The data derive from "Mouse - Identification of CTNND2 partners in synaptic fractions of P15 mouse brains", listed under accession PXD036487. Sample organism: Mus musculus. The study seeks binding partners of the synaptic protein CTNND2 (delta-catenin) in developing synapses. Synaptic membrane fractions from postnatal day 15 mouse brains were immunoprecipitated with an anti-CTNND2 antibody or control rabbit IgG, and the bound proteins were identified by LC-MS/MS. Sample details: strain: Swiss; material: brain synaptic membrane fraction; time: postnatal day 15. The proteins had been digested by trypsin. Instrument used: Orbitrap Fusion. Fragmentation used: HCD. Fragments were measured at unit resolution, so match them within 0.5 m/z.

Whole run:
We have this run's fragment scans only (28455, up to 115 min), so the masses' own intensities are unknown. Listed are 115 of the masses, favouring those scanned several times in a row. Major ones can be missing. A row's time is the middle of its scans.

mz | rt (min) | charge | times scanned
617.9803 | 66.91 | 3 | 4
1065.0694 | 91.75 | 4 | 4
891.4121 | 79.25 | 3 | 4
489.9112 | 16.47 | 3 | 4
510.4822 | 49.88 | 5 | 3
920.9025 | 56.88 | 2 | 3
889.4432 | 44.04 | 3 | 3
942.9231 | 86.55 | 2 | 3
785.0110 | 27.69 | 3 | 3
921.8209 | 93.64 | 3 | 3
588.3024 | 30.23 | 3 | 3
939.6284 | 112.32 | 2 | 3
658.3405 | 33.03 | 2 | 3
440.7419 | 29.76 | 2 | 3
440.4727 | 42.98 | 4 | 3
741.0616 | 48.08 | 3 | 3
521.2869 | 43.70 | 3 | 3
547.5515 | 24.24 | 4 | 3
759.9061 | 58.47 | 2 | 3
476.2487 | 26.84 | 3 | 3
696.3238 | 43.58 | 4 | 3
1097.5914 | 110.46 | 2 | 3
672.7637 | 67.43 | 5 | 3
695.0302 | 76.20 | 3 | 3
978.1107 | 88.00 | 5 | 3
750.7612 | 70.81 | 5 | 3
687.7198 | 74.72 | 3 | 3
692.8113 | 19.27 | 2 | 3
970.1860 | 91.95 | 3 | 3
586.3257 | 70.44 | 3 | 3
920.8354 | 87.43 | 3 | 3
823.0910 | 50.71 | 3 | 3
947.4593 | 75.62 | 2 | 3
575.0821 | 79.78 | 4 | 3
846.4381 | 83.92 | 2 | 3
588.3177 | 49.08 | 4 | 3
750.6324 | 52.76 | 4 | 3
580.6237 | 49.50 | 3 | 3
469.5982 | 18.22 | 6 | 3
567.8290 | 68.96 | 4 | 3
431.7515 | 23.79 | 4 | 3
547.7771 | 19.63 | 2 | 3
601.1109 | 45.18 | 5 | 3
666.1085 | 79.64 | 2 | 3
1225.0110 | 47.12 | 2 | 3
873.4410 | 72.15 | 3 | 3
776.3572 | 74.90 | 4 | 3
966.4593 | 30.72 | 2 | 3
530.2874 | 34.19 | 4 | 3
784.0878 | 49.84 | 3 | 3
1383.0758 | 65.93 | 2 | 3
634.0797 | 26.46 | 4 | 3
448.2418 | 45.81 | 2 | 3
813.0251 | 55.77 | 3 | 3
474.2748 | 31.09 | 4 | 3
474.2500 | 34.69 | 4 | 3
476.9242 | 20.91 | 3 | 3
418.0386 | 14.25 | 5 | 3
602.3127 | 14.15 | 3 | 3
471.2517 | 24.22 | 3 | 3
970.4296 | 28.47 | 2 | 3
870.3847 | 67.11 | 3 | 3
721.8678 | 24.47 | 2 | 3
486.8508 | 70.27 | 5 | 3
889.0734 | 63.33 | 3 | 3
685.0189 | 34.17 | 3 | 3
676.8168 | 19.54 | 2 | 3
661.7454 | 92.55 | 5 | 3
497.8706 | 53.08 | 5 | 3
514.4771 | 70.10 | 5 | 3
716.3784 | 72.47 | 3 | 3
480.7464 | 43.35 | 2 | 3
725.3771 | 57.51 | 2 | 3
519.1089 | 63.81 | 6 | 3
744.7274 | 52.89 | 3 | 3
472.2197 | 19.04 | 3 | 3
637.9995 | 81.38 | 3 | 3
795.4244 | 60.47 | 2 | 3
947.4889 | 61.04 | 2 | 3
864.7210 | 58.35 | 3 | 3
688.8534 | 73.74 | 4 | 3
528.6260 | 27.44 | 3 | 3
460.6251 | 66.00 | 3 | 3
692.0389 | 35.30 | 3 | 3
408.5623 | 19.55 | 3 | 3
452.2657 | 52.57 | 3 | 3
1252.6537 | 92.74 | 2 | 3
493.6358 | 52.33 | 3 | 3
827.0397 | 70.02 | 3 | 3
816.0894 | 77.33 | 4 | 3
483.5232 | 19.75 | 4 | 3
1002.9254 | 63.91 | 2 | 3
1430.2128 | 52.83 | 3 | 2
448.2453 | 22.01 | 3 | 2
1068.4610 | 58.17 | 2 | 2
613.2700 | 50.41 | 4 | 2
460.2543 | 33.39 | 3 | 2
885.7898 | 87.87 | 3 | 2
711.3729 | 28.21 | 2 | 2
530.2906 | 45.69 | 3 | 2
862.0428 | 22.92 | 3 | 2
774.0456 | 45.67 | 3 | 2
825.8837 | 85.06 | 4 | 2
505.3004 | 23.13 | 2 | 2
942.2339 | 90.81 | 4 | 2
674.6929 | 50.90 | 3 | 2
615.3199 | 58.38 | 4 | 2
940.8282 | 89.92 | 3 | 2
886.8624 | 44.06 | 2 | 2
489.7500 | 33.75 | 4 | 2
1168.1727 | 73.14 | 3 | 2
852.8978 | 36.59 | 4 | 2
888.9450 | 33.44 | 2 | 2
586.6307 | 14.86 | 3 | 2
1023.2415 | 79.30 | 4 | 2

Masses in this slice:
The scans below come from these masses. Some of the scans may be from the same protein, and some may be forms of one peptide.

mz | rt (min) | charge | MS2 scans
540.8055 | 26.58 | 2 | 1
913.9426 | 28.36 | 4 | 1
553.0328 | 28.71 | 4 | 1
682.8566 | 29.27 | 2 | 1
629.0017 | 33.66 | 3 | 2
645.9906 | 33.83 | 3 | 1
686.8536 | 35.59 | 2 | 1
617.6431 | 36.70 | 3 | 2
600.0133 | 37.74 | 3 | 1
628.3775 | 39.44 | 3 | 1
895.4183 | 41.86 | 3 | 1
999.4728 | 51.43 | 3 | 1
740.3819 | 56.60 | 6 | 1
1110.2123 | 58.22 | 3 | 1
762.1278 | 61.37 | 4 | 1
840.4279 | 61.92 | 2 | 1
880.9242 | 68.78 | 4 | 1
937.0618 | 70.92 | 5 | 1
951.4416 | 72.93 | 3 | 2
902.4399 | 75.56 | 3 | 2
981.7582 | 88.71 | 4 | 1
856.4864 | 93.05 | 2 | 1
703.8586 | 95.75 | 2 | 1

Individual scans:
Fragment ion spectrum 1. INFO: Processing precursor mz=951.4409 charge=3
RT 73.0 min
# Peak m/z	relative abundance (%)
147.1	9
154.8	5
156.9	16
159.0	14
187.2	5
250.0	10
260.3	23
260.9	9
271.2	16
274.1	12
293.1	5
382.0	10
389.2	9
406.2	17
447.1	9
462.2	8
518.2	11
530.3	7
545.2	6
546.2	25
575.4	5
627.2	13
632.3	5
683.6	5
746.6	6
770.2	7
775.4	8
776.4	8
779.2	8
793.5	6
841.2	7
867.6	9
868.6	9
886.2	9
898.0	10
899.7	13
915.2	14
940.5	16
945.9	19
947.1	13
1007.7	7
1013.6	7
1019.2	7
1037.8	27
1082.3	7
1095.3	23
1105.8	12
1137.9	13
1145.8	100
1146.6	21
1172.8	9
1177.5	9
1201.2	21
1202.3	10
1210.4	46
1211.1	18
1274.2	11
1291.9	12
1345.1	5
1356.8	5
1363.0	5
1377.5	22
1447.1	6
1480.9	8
What it could be:
1. VGNYETDTNSSVDQEKFYAELSDLK [99%]
Fragment annotation: 147.1 = y1, 260.3 = y2, 462.2 = y4, 575.4 = y5, 775.4 = y7, 793.5 = y13++, 1037.8 = y18++, 1095.3 = y19++, 1145.8 = y20++, 1210.4 = y21++, 1291.9 = y22++, 899.7 = y23+++, 1377.5 = y24++, 156.9 = b2, 271.2 = b3, 779.2 = b7, 1201.2 = y21-H2O++, 545.2 = b5-H2O, 546.2 = b5-NH3, 406.2 = a4

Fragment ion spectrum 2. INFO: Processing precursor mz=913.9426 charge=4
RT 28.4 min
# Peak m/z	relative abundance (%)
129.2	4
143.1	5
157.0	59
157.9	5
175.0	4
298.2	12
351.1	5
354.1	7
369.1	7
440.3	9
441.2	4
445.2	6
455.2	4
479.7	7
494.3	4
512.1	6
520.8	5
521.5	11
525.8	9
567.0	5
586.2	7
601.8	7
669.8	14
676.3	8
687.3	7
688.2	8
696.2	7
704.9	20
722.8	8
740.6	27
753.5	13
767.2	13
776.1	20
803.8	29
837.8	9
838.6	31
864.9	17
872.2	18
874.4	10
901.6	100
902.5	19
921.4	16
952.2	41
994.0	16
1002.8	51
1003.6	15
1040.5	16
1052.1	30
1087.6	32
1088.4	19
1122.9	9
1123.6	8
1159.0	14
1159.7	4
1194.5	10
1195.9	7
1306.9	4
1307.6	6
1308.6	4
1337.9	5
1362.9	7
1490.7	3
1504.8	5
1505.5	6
What it could be:
1. KAQEETPQQPEAAAAVTTPVTPAGHSHPETNSNEK [99%]
Fragment annotation: 1504.8 = y14, 803.8 = y15++, 901.6 = y17++, 952.2 = y18++, 1002.8 = y19++, 1052.1 = y20++, 1087.6 = y21++, 1122.9 = y22++, 1194.5 = y24++, 586.2 = b5, 687.3 = b6, 1040.5 = b9, 520.8 = b9++, 1337.9 = b12, 704.9 = b13++, 740.6 = b14++, 776.1 = b15++, 837.8 = b25+++, 129.2 = y1-H2O, 440.3 = b4-NH3, 994.0 = y19-NH3++ or y19-H2O++, 1159.0 = b23++ or y23++

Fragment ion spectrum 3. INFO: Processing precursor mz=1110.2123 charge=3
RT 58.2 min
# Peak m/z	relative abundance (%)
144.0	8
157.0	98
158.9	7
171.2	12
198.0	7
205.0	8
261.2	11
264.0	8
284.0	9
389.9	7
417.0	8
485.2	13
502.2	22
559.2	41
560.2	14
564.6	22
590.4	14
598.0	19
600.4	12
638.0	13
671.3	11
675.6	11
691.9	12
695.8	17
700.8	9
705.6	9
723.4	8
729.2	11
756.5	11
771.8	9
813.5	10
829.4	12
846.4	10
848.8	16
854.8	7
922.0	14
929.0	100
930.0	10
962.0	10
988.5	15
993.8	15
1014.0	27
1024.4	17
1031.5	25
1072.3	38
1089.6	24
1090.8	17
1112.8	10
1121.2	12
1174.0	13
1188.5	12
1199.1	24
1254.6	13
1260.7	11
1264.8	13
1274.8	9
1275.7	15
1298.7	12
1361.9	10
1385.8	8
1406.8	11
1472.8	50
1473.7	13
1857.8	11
What it could be:
1. GRVTAAEATAETGSGLPGAGSDLAVTGSDAVGPGSGGK [90%]
Fragment annotation: 261.2 = y3, 502.2 = y6, 559.2 = y7, 729.2 = y9, 988.5 = y12, 1089.6 = y13, 1188.5 = y14, 929.0 = y22++, 1014.0 = y24++, 157.0 = b3++, 756.5 = b8, 1472.8 = b16, 1385.8 = b31++, 485.2 = b5 or y6-NH3, 560.2 = y7 iso1, 1473.7 = b16 iso1

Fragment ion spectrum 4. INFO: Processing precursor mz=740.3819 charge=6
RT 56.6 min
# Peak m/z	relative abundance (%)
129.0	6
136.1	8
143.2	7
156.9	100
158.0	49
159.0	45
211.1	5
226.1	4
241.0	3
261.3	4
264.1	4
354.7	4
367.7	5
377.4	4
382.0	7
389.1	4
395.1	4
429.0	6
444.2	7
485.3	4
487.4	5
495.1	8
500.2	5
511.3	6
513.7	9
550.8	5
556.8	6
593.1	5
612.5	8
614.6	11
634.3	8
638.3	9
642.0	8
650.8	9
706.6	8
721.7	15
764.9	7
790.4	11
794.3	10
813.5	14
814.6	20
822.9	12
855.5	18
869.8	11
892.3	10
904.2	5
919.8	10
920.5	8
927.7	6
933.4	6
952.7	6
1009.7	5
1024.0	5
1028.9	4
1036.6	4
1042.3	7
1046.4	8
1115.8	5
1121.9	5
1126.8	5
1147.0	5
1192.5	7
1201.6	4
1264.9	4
What it could be: unidentified

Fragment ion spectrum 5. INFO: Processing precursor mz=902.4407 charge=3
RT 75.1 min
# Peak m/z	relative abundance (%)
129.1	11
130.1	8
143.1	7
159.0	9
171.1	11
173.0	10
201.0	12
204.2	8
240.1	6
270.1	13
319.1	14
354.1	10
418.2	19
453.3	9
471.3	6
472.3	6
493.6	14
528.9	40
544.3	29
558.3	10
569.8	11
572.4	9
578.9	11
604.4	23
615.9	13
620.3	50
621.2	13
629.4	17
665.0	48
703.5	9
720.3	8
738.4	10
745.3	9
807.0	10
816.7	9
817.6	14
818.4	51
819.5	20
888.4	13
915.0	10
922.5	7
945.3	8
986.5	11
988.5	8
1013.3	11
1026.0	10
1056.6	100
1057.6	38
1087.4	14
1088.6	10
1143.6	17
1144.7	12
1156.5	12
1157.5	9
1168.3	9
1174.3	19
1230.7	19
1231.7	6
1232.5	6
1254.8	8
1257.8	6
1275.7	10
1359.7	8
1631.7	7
What it could be:
1. DASFHIFPATSTAESSPAANVSVVDGK [99%]
Fragment annotation: 204.2 = y2, 319.1 = y3, 418.2 = y4, 604.4 = y6, 703.5 = y7, 817.6 = y8, 888.4 = y9, 1056.6 = y11, 528.9 = y11++, 1143.6 = y12, 572.4 = y12++, 1230.7 = y13, 615.9 = y13++, 1359.7 = y14, 558.3 = b5, 818.4 = b7, 986.5 = b9, 1087.4 = b10, 544.3 = b10++, 1275.7 = b12, 738.4 = b14++, 945.3 = b19++, 129.1 = y1-H2O, 471.3 = y10-H2O++, 1156.5 = b11-H2O, 665.0 = b13-H2O++, 1631.7 = b16-H2O, 159.0 = a2, 819.5 = b7 iso1, 1057.6 = y11 iso1, 1088.6 = b10 iso1, 1157.5 = b11-H2O iso1, 1231.7 = y13 iso1

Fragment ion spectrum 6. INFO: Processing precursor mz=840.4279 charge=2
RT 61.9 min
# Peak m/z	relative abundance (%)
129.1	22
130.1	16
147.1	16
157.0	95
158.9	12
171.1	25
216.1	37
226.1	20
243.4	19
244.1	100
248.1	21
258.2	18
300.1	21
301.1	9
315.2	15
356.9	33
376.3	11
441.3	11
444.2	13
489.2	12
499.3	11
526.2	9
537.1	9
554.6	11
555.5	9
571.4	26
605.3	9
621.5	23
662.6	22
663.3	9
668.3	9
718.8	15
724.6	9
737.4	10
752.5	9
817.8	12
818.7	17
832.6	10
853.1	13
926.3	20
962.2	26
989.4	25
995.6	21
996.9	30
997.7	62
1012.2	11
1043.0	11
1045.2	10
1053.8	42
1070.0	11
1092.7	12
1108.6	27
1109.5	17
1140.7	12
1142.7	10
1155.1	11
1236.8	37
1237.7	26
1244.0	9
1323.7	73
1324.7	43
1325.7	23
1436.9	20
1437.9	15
What it could be:
1. NEISGALEDDFLKTK [99%]
Fragment annotation: 147.1 = y1, 248.1 = y2, 376.3 = y3, 995.6 = y8, 1108.6 = y9, 1236.8 = y11, 1323.7 = y12, 662.6 = y12++, 718.8 = y13++, 244.1 = b2, 444.2 = b4, 129.1 = y1-H2O, 226.1 = b2-H2O, 668.3 = b7-NH3, 216.1 = a2, 489.2 = y4 or y8-H2O++, 1109.5 = y9 iso1, 1237.7 = y11 iso1, 1324.7 = y12 iso1

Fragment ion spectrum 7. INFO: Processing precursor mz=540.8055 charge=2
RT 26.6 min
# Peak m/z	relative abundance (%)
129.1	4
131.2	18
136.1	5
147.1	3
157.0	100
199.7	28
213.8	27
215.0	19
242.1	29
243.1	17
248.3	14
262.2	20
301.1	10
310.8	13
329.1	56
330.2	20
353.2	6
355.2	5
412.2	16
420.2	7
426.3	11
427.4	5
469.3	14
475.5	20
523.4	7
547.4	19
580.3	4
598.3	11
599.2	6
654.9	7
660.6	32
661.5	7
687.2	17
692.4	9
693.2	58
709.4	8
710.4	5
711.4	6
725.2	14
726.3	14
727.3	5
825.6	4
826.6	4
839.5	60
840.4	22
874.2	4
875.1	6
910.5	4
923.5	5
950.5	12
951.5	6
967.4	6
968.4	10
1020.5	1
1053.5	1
What it could be:
1. IQLQEGPPAK [99%]
Fragment annotation: 147.1 = y1, 412.2 = y4, 469.3 = y5, 598.3 = y6, 839.5 = y8, 420.2 = y8++, 967.4 = y9, 242.1 = b2, 355.2 = b3, 129.1 = y1-H2O, 580.3 = y6-H2O, 709.4 = y7-NH3, 950.5 = y9-NH3, 475.5 = y9-H2O++, 710.4 = y7-NH3 iso1, 840.4 = y8 iso1, 951.5 = y9-NH3 iso1

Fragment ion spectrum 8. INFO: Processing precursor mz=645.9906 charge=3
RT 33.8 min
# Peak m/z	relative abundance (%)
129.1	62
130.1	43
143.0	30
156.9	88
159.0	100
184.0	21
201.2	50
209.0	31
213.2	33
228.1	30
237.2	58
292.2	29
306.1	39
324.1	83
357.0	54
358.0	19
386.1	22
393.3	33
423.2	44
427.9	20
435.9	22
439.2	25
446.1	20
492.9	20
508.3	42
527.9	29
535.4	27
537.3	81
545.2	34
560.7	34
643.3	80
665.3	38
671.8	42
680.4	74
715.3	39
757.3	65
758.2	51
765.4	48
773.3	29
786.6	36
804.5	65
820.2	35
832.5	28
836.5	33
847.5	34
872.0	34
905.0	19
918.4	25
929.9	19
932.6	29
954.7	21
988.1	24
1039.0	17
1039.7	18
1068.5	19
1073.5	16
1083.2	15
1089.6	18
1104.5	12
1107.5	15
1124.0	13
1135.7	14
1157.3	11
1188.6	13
What it could be:
1. SVHVPMPDPEVQERTSK [90%]
Fragment annotation: 847.5 = y7, 1073.5 = y9, 537.3 = y9++, 643.3 = y11++, 757.3 = y13++, 324.1 = b3, 423.2 = b4, 1089.6 = b10, 545.2 = b10++, 129.1 = y1-H2O, 306.1 = b3-H2O, 159.0 = a2, 1188.6 = y10 or b11

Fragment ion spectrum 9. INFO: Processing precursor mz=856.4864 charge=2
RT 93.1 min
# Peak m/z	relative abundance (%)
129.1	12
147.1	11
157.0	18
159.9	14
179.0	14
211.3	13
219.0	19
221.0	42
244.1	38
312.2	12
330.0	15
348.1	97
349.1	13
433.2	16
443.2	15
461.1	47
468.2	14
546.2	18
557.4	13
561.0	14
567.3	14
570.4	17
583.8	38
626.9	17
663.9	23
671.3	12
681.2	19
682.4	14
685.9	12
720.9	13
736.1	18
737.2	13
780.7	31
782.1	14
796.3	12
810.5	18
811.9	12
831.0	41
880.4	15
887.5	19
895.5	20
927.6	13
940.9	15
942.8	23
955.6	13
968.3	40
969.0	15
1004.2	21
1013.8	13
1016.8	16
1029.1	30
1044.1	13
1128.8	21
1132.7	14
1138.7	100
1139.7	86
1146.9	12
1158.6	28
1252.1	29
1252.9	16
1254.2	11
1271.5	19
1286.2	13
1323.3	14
What it could be:
1. SMEILPVGTLNVTLPK [99%]
Fragment annotation: 147.1 = y1, 244.1 = y2, 557.4 = y5, 942.8 = y9, 1138.7 = y11, 219.0 = b2, 348.1 = b3, 461.1 = b4, 129.1 = y1-H2O, 330.0 = b3-H2O, 443.2 = b4-H2O, 433.2 = a4, 546.2 = a5, 671.3 = b6 or y6, 1139.7 = y11 iso1

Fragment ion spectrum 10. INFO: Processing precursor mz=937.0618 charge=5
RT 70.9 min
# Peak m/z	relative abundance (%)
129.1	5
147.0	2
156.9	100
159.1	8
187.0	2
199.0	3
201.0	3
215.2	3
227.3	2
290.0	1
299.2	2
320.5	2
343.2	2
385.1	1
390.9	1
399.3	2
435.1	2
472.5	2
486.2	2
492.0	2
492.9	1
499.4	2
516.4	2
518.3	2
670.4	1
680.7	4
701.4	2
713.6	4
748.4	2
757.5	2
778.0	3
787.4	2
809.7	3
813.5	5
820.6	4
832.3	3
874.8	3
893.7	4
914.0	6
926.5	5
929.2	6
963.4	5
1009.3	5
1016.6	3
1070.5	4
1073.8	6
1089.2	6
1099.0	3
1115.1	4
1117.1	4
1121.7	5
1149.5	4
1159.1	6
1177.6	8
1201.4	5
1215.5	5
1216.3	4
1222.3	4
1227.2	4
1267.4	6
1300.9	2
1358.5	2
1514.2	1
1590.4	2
What it could be:
1. TLEQLQEKDTGN(deam)IFSEPVPLSEVPDYLDHIKKPMDFFTMK [30%]
2. anything else [70%]
Fragment annotation: 1016.6 = y8, 1177.6 = y19++, 215.2 = b2, 129.1 = y1-H2O

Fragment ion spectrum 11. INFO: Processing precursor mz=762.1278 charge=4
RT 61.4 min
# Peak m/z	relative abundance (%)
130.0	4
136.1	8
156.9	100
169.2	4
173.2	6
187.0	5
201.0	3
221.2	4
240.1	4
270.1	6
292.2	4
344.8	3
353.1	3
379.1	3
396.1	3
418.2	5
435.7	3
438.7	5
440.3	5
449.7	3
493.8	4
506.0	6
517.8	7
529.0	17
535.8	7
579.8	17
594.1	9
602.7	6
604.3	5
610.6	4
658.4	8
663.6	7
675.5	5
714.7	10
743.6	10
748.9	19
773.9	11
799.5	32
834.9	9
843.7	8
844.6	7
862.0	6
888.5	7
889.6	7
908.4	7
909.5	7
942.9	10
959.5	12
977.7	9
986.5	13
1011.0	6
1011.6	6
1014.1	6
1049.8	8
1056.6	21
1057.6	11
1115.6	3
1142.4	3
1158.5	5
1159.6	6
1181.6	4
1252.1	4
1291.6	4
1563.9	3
Compared with scan 5, the neutral mass is about 340.18 Da heavier. Recurring here: scan 5's y4, y6, y9, y11 and y11++. Moved by the same mass, divided by the ion's charge: scan 5's b7 to 1158.5 (b10 here), b10++ to 714.7 (b13++ here), b14++ to 908.4 (b17++ here).
What it could be:
1. SPRDASFHIFPATSTAESSPAANVSVVDGK [99%]
Fragment annotation: 418.2 = y4, 604.3 = y6, 888.5 = y9, 959.5 = y10, 1056.6 = y11, 529.0 = y11++, 449.7 = b8++, 1011.6 = b9, 1158.5 = b10, 579.8 = b10++, 714.7 = b13++, 908.4 = b17++, 130.0 = y1-NH3, 187.0 = y2-NH3, 748.9 = b14-H2O++, 986.5 = b19-H2O++, 156.9 = a2, 799.5 = b15-H2O++ or y8-H2O, 843.7 = b16++ or b25+++, 1057.6 = y11 iso1

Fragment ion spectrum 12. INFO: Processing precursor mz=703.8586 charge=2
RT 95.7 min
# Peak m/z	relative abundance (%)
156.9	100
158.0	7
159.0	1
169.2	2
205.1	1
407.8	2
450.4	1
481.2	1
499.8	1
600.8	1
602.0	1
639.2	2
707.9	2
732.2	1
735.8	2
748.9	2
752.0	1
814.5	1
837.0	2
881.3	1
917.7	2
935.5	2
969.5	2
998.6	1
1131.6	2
What it could be:
1. QFPVWNYVPEK [80%]
2. GAFPVSFVHFIAD [10%]
Different peptides fit this precursor.
Fragment annotation for the first candidate: nothing assigned

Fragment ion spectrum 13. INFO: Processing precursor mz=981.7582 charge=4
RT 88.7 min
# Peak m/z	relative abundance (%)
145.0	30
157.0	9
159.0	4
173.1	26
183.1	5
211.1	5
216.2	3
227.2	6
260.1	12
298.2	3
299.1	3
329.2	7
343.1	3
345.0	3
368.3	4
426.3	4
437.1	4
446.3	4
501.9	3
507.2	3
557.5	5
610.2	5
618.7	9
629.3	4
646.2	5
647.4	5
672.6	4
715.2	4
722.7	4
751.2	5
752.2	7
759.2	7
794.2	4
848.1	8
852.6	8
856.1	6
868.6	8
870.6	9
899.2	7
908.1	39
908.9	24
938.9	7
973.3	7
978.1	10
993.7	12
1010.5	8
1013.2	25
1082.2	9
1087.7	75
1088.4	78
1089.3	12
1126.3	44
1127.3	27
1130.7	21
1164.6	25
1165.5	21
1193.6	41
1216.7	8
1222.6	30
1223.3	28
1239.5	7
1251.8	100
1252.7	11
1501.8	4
What it could be:
1. TASSSTEPSVSRQLLEPEPIPLSKEADSWEIIEGLK [90%]
Fragment annotation: 446.3 = y4, 672.6 = y6, 759.2 = y13++, 908.1 = y16++, 1013.2 = y18++, 1126.3 = y20++, 751.2 = y20+++, 1087.7 = y29+++, 1130.7 = y30+++, 1164.6 = y31+++, 1193.6 = y32+++, 1251.8 = y34+++, 173.1 = b2, 329.2 = b4-H2O, 646.2 = b7-H2O, 145.0 = a2, 507.2 = a6, 260.1 = y2 or b3, 1222.6 = y33+++ or b34+++

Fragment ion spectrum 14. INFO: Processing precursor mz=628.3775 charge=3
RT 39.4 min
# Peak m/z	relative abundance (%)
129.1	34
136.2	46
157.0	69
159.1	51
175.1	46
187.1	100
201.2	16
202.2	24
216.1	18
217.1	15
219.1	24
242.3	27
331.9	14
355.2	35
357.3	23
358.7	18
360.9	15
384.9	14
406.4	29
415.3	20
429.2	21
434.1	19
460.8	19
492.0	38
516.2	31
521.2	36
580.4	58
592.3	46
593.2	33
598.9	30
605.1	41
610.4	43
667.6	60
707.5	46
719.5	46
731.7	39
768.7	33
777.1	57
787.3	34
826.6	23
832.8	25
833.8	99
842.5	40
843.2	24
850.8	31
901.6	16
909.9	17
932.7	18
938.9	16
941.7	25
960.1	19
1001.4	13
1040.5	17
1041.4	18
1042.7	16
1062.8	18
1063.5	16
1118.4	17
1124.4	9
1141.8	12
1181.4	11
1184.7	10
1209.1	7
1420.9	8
What it could be:
1. KQMKILTDIVWPVIAK [25%]
2. anything else [75%]
Fragment annotation: 357.3 = y6++, 1040.5 = y9, 521.2 = y9++, 1141.8 = y10, 516.2 = b4, 777.1 = b13++, 833.8 = b14++, 201.2 = y2-NH3, 129.1 = y1-H2O or b2++, 159.1 = immonium W

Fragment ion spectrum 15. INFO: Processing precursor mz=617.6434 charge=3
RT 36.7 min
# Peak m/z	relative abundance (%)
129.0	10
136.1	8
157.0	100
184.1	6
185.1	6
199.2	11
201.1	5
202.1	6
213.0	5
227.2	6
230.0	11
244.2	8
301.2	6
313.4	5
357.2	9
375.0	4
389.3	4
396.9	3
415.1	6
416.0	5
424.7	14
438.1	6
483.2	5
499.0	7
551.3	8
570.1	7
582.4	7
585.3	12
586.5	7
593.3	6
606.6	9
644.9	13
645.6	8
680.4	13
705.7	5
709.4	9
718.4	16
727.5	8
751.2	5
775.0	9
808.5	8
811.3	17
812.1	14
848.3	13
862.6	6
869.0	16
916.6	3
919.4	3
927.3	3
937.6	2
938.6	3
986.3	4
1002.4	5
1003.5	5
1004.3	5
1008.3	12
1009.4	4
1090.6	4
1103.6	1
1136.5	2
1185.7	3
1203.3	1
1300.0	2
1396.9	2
What it could be:
1. NDGEIRFGNPAELHGPK [99%]
Fragment annotation: 244.2 = y2, 301.2 = y3, 438.1 = y4, 551.3 = y5, 680.4 = y6, 751.2 = y7, 848.3 = y8, 424.7 = y8++, 718.4 = y13++, 811.3 = y15++, 869.0 = y16++, 230.0 = b2, 227.2 = y2-NH3, 1002.4 = y10-NH3, 709.4 = y13-H2O++, 213.0 = b2-NH3, 202.1 = a2

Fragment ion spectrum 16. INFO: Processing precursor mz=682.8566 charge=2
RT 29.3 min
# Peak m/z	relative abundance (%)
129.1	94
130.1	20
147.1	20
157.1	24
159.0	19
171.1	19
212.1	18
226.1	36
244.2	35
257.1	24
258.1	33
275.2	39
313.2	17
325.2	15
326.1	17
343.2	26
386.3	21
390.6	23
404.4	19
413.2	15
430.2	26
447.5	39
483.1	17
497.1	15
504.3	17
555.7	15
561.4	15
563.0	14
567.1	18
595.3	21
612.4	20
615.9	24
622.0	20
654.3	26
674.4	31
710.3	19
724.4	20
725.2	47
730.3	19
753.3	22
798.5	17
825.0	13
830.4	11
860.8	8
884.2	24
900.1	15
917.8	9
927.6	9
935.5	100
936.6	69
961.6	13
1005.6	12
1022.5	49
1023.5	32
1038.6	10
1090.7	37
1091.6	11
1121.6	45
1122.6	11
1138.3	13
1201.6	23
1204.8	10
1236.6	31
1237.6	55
What it could be:
1. KDVSPLSAYEQK [99%]
Fragment annotation: 147.1 = y1, 275.2 = y2, 725.2 = y6, 935.5 = y8, 1022.5 = y9, 1121.6 = y10, 561.4 = y10++, 1236.6 = y11, 244.2 = b2, 343.2 = b3, 430.2 = b4, 798.5 = b8, 961.6 = b9, 1090.7 = b10, 129.1 = y1-H2O, 257.1 = y2-H2O, 258.1 = y2-NH3, 226.1 = b2-H2O, 325.2 = b3-H2O, 326.1 = b3-NH3, 413.2 = b4-NH3, 1201.6 = b11-NH3, 612.4 = a6, 936.6 = y8 iso1, 1023.5 = y9 iso1, 1091.6 = b10 iso1, 1122.6 = y10 iso1

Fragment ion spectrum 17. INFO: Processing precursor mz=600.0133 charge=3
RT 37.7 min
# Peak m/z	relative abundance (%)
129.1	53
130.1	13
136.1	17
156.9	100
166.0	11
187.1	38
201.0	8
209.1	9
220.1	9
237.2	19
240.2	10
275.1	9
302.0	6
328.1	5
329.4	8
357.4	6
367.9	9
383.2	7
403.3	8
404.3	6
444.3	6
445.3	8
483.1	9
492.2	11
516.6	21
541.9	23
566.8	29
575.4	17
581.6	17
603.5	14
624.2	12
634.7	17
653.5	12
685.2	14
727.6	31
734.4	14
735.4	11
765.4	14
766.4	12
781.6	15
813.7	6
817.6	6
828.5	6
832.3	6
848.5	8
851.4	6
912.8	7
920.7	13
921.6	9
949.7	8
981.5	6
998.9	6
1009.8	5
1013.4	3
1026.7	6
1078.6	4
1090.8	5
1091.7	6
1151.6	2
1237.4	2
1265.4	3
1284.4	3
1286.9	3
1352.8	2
What it could be:
1. VHGSIDVGLSVMSIKKK [99%]
Fragment annotation: 275.1 = y2, 403.3 = y3, 516.6 = y4, 603.5 = y5, 734.4 = y6, 367.9 = y6++, 920.7 = y8, 1090.8 = y10, 781.6 = y15++, 237.2 = b2, 765.4 = b8, 383.2 = b8++, 483.1 = b10++, 129.1 = y1-H2O, 1286.9 = y12-H2O, 817.6 = b16-H2O++, 209.1 = a2, 921.6 = y8 iso1

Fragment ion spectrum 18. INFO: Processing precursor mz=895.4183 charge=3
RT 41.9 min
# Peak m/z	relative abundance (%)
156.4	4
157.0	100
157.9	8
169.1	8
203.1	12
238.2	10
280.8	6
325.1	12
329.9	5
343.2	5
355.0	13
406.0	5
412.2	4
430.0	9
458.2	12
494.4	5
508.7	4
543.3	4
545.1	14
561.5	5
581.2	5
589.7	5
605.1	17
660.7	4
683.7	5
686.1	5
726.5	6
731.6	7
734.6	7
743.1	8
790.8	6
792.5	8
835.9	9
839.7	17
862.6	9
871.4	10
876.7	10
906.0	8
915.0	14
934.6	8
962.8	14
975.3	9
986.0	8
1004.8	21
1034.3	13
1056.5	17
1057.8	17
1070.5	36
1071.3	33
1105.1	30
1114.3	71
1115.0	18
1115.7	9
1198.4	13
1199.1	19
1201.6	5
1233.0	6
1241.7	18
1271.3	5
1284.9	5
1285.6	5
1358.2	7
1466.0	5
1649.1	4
What it could be:
1. GGGSRTGSLSDYSRSDASSPTISPASSP [90%]
Fragment annotation: 203.1 = y2, 458.2 = y5, 545.1 = y6, 1056.5 = y21++, 876.7 = y27+++, 975.3 = b11, 792.5 = b16++, 871.4 = b18++, 915.0 = b19++, 1070.5 = b22++, 1114.3 = b23++, 743.1 = b23+++, 1198.4 = b25++, 1241.7 = b26++, 343.2 = y4-H2O, 862.6 = b18-H2O++, 906.0 = b19-H2O++, 1105.1 = b23-H2O++

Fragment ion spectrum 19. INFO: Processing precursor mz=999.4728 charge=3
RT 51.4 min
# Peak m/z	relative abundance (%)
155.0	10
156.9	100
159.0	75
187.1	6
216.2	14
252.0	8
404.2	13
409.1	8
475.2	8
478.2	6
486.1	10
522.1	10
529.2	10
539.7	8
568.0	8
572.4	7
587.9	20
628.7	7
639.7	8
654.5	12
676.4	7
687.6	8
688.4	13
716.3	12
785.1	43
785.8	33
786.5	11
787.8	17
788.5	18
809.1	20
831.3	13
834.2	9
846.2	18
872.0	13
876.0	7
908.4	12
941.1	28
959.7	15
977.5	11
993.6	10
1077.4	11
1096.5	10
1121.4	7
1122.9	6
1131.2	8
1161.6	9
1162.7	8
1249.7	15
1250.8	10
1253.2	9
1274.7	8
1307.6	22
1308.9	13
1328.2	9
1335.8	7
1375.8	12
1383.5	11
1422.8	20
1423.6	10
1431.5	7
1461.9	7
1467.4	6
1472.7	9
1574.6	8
What it could be:
1. SQQSSARTSGSDDPGLSSSTDSAQALASLGK [90%]
Fragment annotation: 159.0 = y3++, 404.2 = y4, 475.2 = y5, 1161.6 = y12, 1335.8 = y14, 1422.8 = y15, 216.2 = b2, 1077.4 = b11, 1307.6 = b13, 654.5 = b13++, 1574.6 = b16, 831.3 = b17++, 187.1 = y2-NH3, 1274.7 = y27-H2O++, 1096.5 = b23-H2O++, 993.6 = parent-H2O+++, 1423.6 = y15 iso1

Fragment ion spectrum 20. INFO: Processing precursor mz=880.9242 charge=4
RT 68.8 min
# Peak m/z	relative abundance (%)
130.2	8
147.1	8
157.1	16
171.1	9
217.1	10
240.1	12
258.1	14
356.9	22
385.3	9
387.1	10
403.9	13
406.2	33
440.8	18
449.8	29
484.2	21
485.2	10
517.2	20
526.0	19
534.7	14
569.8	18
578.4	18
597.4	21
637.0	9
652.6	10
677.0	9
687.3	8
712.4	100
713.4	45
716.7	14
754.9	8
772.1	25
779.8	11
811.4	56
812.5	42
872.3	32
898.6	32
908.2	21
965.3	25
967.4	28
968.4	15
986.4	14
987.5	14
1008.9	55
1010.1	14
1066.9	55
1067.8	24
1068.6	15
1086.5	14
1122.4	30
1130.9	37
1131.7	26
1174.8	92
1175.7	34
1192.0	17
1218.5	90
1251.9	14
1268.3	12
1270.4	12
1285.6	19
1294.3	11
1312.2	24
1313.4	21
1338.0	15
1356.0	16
What it could be:
1. RDIVLDVSSTSSEDSDEENEELNKLQALQEK [99%]
Fragment annotation: 147.1 = y1, 517.2 = y4, 908.2 = y15++, 965.3 = y16++, 1008.9 = y17++, 1066.9 = y18++, 1130.9 = y19++, 1174.8 = y20++, 1218.5 = y21++, 1312.2 = y23++, 1356.0 = y24++, 385.3 = b3, 597.4 = b5, 712.4 = b6, 356.9 = b6++, 811.4 = b7, 406.2 = b7++, 898.6 = b8, 449.8 = b8++, 1086.5 = b10, 258.1 = y2-H2O, 967.4 = b9-H2O, 713.4 = b6 iso1, 968.4 = b9-H2O iso1

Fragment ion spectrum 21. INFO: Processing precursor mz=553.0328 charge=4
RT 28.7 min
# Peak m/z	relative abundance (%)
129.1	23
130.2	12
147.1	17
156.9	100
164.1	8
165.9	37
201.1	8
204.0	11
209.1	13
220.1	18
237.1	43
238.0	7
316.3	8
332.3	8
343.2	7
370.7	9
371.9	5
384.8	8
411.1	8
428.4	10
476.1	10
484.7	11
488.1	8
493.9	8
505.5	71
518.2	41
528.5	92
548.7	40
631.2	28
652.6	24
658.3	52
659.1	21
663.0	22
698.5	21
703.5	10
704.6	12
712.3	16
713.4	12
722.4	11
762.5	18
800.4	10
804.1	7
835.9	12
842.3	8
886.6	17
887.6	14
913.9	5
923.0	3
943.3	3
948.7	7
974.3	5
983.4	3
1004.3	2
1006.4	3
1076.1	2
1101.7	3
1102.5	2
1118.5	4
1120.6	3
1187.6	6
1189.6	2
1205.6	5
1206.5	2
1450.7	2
What it could be:
1. VHSNTFQDRLGVSHLGEQGK [99%]
Fragment annotation: 147.1 = y1, 204.0 = y2, 332.3 = y3, 518.2 = y5, 631.2 = y6, 316.3 = y6++, 384.8 = y7++, 428.4 = y8++, 698.5 = y13++, 762.5 = y14++, 835.9 = y15++, 886.6 = y16++, 943.3 = y17++, 237.1 = b2, 129.1 = y1-H2O, 712.3 = b13-H2O++, 209.1 = a2, 658.3 = y18+++ or a6, 548.7 = parent-H2O++++

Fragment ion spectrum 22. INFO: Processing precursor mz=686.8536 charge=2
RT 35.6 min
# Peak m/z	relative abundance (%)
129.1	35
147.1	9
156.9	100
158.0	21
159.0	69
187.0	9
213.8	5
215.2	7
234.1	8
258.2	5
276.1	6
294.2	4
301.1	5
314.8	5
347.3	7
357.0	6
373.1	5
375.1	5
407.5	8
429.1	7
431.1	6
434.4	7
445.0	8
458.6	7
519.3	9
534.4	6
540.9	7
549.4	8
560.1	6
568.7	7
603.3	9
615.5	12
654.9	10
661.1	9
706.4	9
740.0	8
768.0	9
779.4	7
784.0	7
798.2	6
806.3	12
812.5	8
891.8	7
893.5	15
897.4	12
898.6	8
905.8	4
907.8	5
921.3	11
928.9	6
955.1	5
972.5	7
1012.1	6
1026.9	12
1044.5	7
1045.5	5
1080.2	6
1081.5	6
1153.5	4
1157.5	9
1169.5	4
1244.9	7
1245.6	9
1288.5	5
What it could be:
1. KSIFYEEEISK [90%]
Fragment annotation: 147.1 = y1, 234.1 = y2, 347.3 = y3, 1044.5 = y8, 1157.5 = y9, 129.1 = y1-H2O, 301.1 = a3, 897.4 = y7 or b7, 1045.5 = y8 iso1

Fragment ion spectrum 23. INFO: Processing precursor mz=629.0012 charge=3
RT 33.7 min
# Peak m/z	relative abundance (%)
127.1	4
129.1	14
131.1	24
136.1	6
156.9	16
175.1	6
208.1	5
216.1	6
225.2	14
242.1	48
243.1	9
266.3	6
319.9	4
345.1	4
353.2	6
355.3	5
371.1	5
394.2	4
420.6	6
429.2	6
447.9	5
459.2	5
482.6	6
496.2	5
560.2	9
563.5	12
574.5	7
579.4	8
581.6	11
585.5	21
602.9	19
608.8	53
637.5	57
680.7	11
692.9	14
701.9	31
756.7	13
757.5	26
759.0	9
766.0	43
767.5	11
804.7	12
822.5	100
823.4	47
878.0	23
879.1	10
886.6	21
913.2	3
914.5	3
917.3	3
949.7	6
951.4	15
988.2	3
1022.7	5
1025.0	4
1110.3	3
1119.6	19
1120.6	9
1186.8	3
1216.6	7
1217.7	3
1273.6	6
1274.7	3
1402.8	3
Relative to scan 7, this peptide measures about 804.39 Da heavier. The peaks in common include scan 7's b2 and b3. Moved by the same mass, divided by the ion's charge: that scan's y1 to 951.4 (y8 here), y4 to 1216.6 (y11 here), y5 to 1273.6 (y12 here), y6 to 1402.8 (y13 here), y8++ to 822.5 (y15++ here).
What it could be:
1. IQLQEGPPAKGQFNTTR [99%]
Fragment annotation: 175.1 = y1, 823.4 = y7, 951.4 = y8, 1216.6 = y11, 608.8 = y11++, 1273.6 = y12, 637.5 = y12++, 1402.8 = y13, 701.9 = y13++, 766.0 = y14++, 822.5 = y15++, 886.6 = y16++, 242.1 = b2, 355.3 = b3, 692.9 = y13-H2O++, 756.7 = y14-H2O++, 225.2 = b2-NH3, 560.2 = y10++ or b11++, 1119.6 = y10 or b11, 1217.7 = y11 iso1, 1274.7 = y12 iso1

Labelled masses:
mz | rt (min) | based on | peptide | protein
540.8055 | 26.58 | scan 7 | IQLQEGPPAK | Osbpl6
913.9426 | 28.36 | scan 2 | KAQEETPQQPEAAAAVTTPVTPAGHSHPETNSNEK | Epb41l1
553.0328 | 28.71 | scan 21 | VHSNTFQDRLGVSHLGEQGK | Eloa
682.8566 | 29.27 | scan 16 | KDVSPLSAYEQK | Ehbp1
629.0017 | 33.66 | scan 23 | IQLQEGPPAKGQFNTTR | Osbpl6
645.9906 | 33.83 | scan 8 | SVHVPMPDPEVQERTSK | Nkapd1
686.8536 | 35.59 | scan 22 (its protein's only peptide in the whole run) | KSIFYEEEISK | Cdc42bpa (rests on one peptide)
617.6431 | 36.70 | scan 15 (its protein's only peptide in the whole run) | NDGEIRFGNPAELHGPK | Reps2 (rests on one peptide)
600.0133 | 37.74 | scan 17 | VHGSIDVGLSVMSIKKK | Osbpl6
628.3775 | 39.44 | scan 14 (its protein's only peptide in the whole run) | KQMKILTDIVWPVIAK (only a guess) | Coasy, if the peptide is right (rests on one peptide)
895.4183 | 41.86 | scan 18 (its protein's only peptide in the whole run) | GGGSRTGSLSDYSRSDASSPTISPASSP | Klf13 (rests on one peptide)
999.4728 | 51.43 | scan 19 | SQQSSARTSGSDDPGLSSSTDSAQALASLGK | Ehbp1
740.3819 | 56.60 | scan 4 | not assigned | -
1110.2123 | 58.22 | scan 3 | GRVTAAEATAETGSGLPGAGSDLAVTGSDAVGPGSGGK | Akap17a
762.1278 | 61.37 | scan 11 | SPRDASFHIFPATSTAESSPAANVSVVDGK | Osbpl6
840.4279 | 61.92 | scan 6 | NEISGALEDDFLKTK | Nkapd1
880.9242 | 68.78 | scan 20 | RDIVLDVSSTSSEDSDEENEELNKLQALQEK | Srek1ip1
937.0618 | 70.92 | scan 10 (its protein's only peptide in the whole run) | TLEQLQEKDTGN(deam)IFSEPVPLSEVPDYLDHIKKPMDFFTMK (only a guess) | Brpf1, if the peptide is right (rests on one peptide)
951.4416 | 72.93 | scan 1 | VGNYETDTNSSVDQEKFYAELSDLK | Ehbp1
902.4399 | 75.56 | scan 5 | DASFHIFPATSTAESSPAANVSVVDGK | Osbpl6
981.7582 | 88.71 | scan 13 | TASSSTEPSVSRQLLEPEPIPLSKEADSWEIIEGLK | Osbpl6
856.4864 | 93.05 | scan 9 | SMEILPVGTLNVTLPK | Osbpl6
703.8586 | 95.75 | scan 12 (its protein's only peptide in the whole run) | QFPVWNYVPEK (uncertain) | Ppfia1, if the peptide is right (rests on one peptide)

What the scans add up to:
- Scans 1, 16 and 19: 3 peptides of EH domain-binding protein 1 (Ehbp1, Q69ZW3). These scans cover residues 578-602, 666-696 and 716-727 of its 1231 residues.
- Scans 5, 7, 9, 11, 13, 17 and 23: 7 peptides of Oxysterol-binding protein-related protein 6 (Osbpl6, Q8BXR9). These scans cover residues 42-77, 130-146, 190-219, 326-342 and 729-744 of its 959 residues.
- Scans 6 and 8: 2 peptides of NKAP domain containing 1 (Nkapd1, E9PUQ3). These scans cover residues 77-91 and 257-273 of its 292 residues.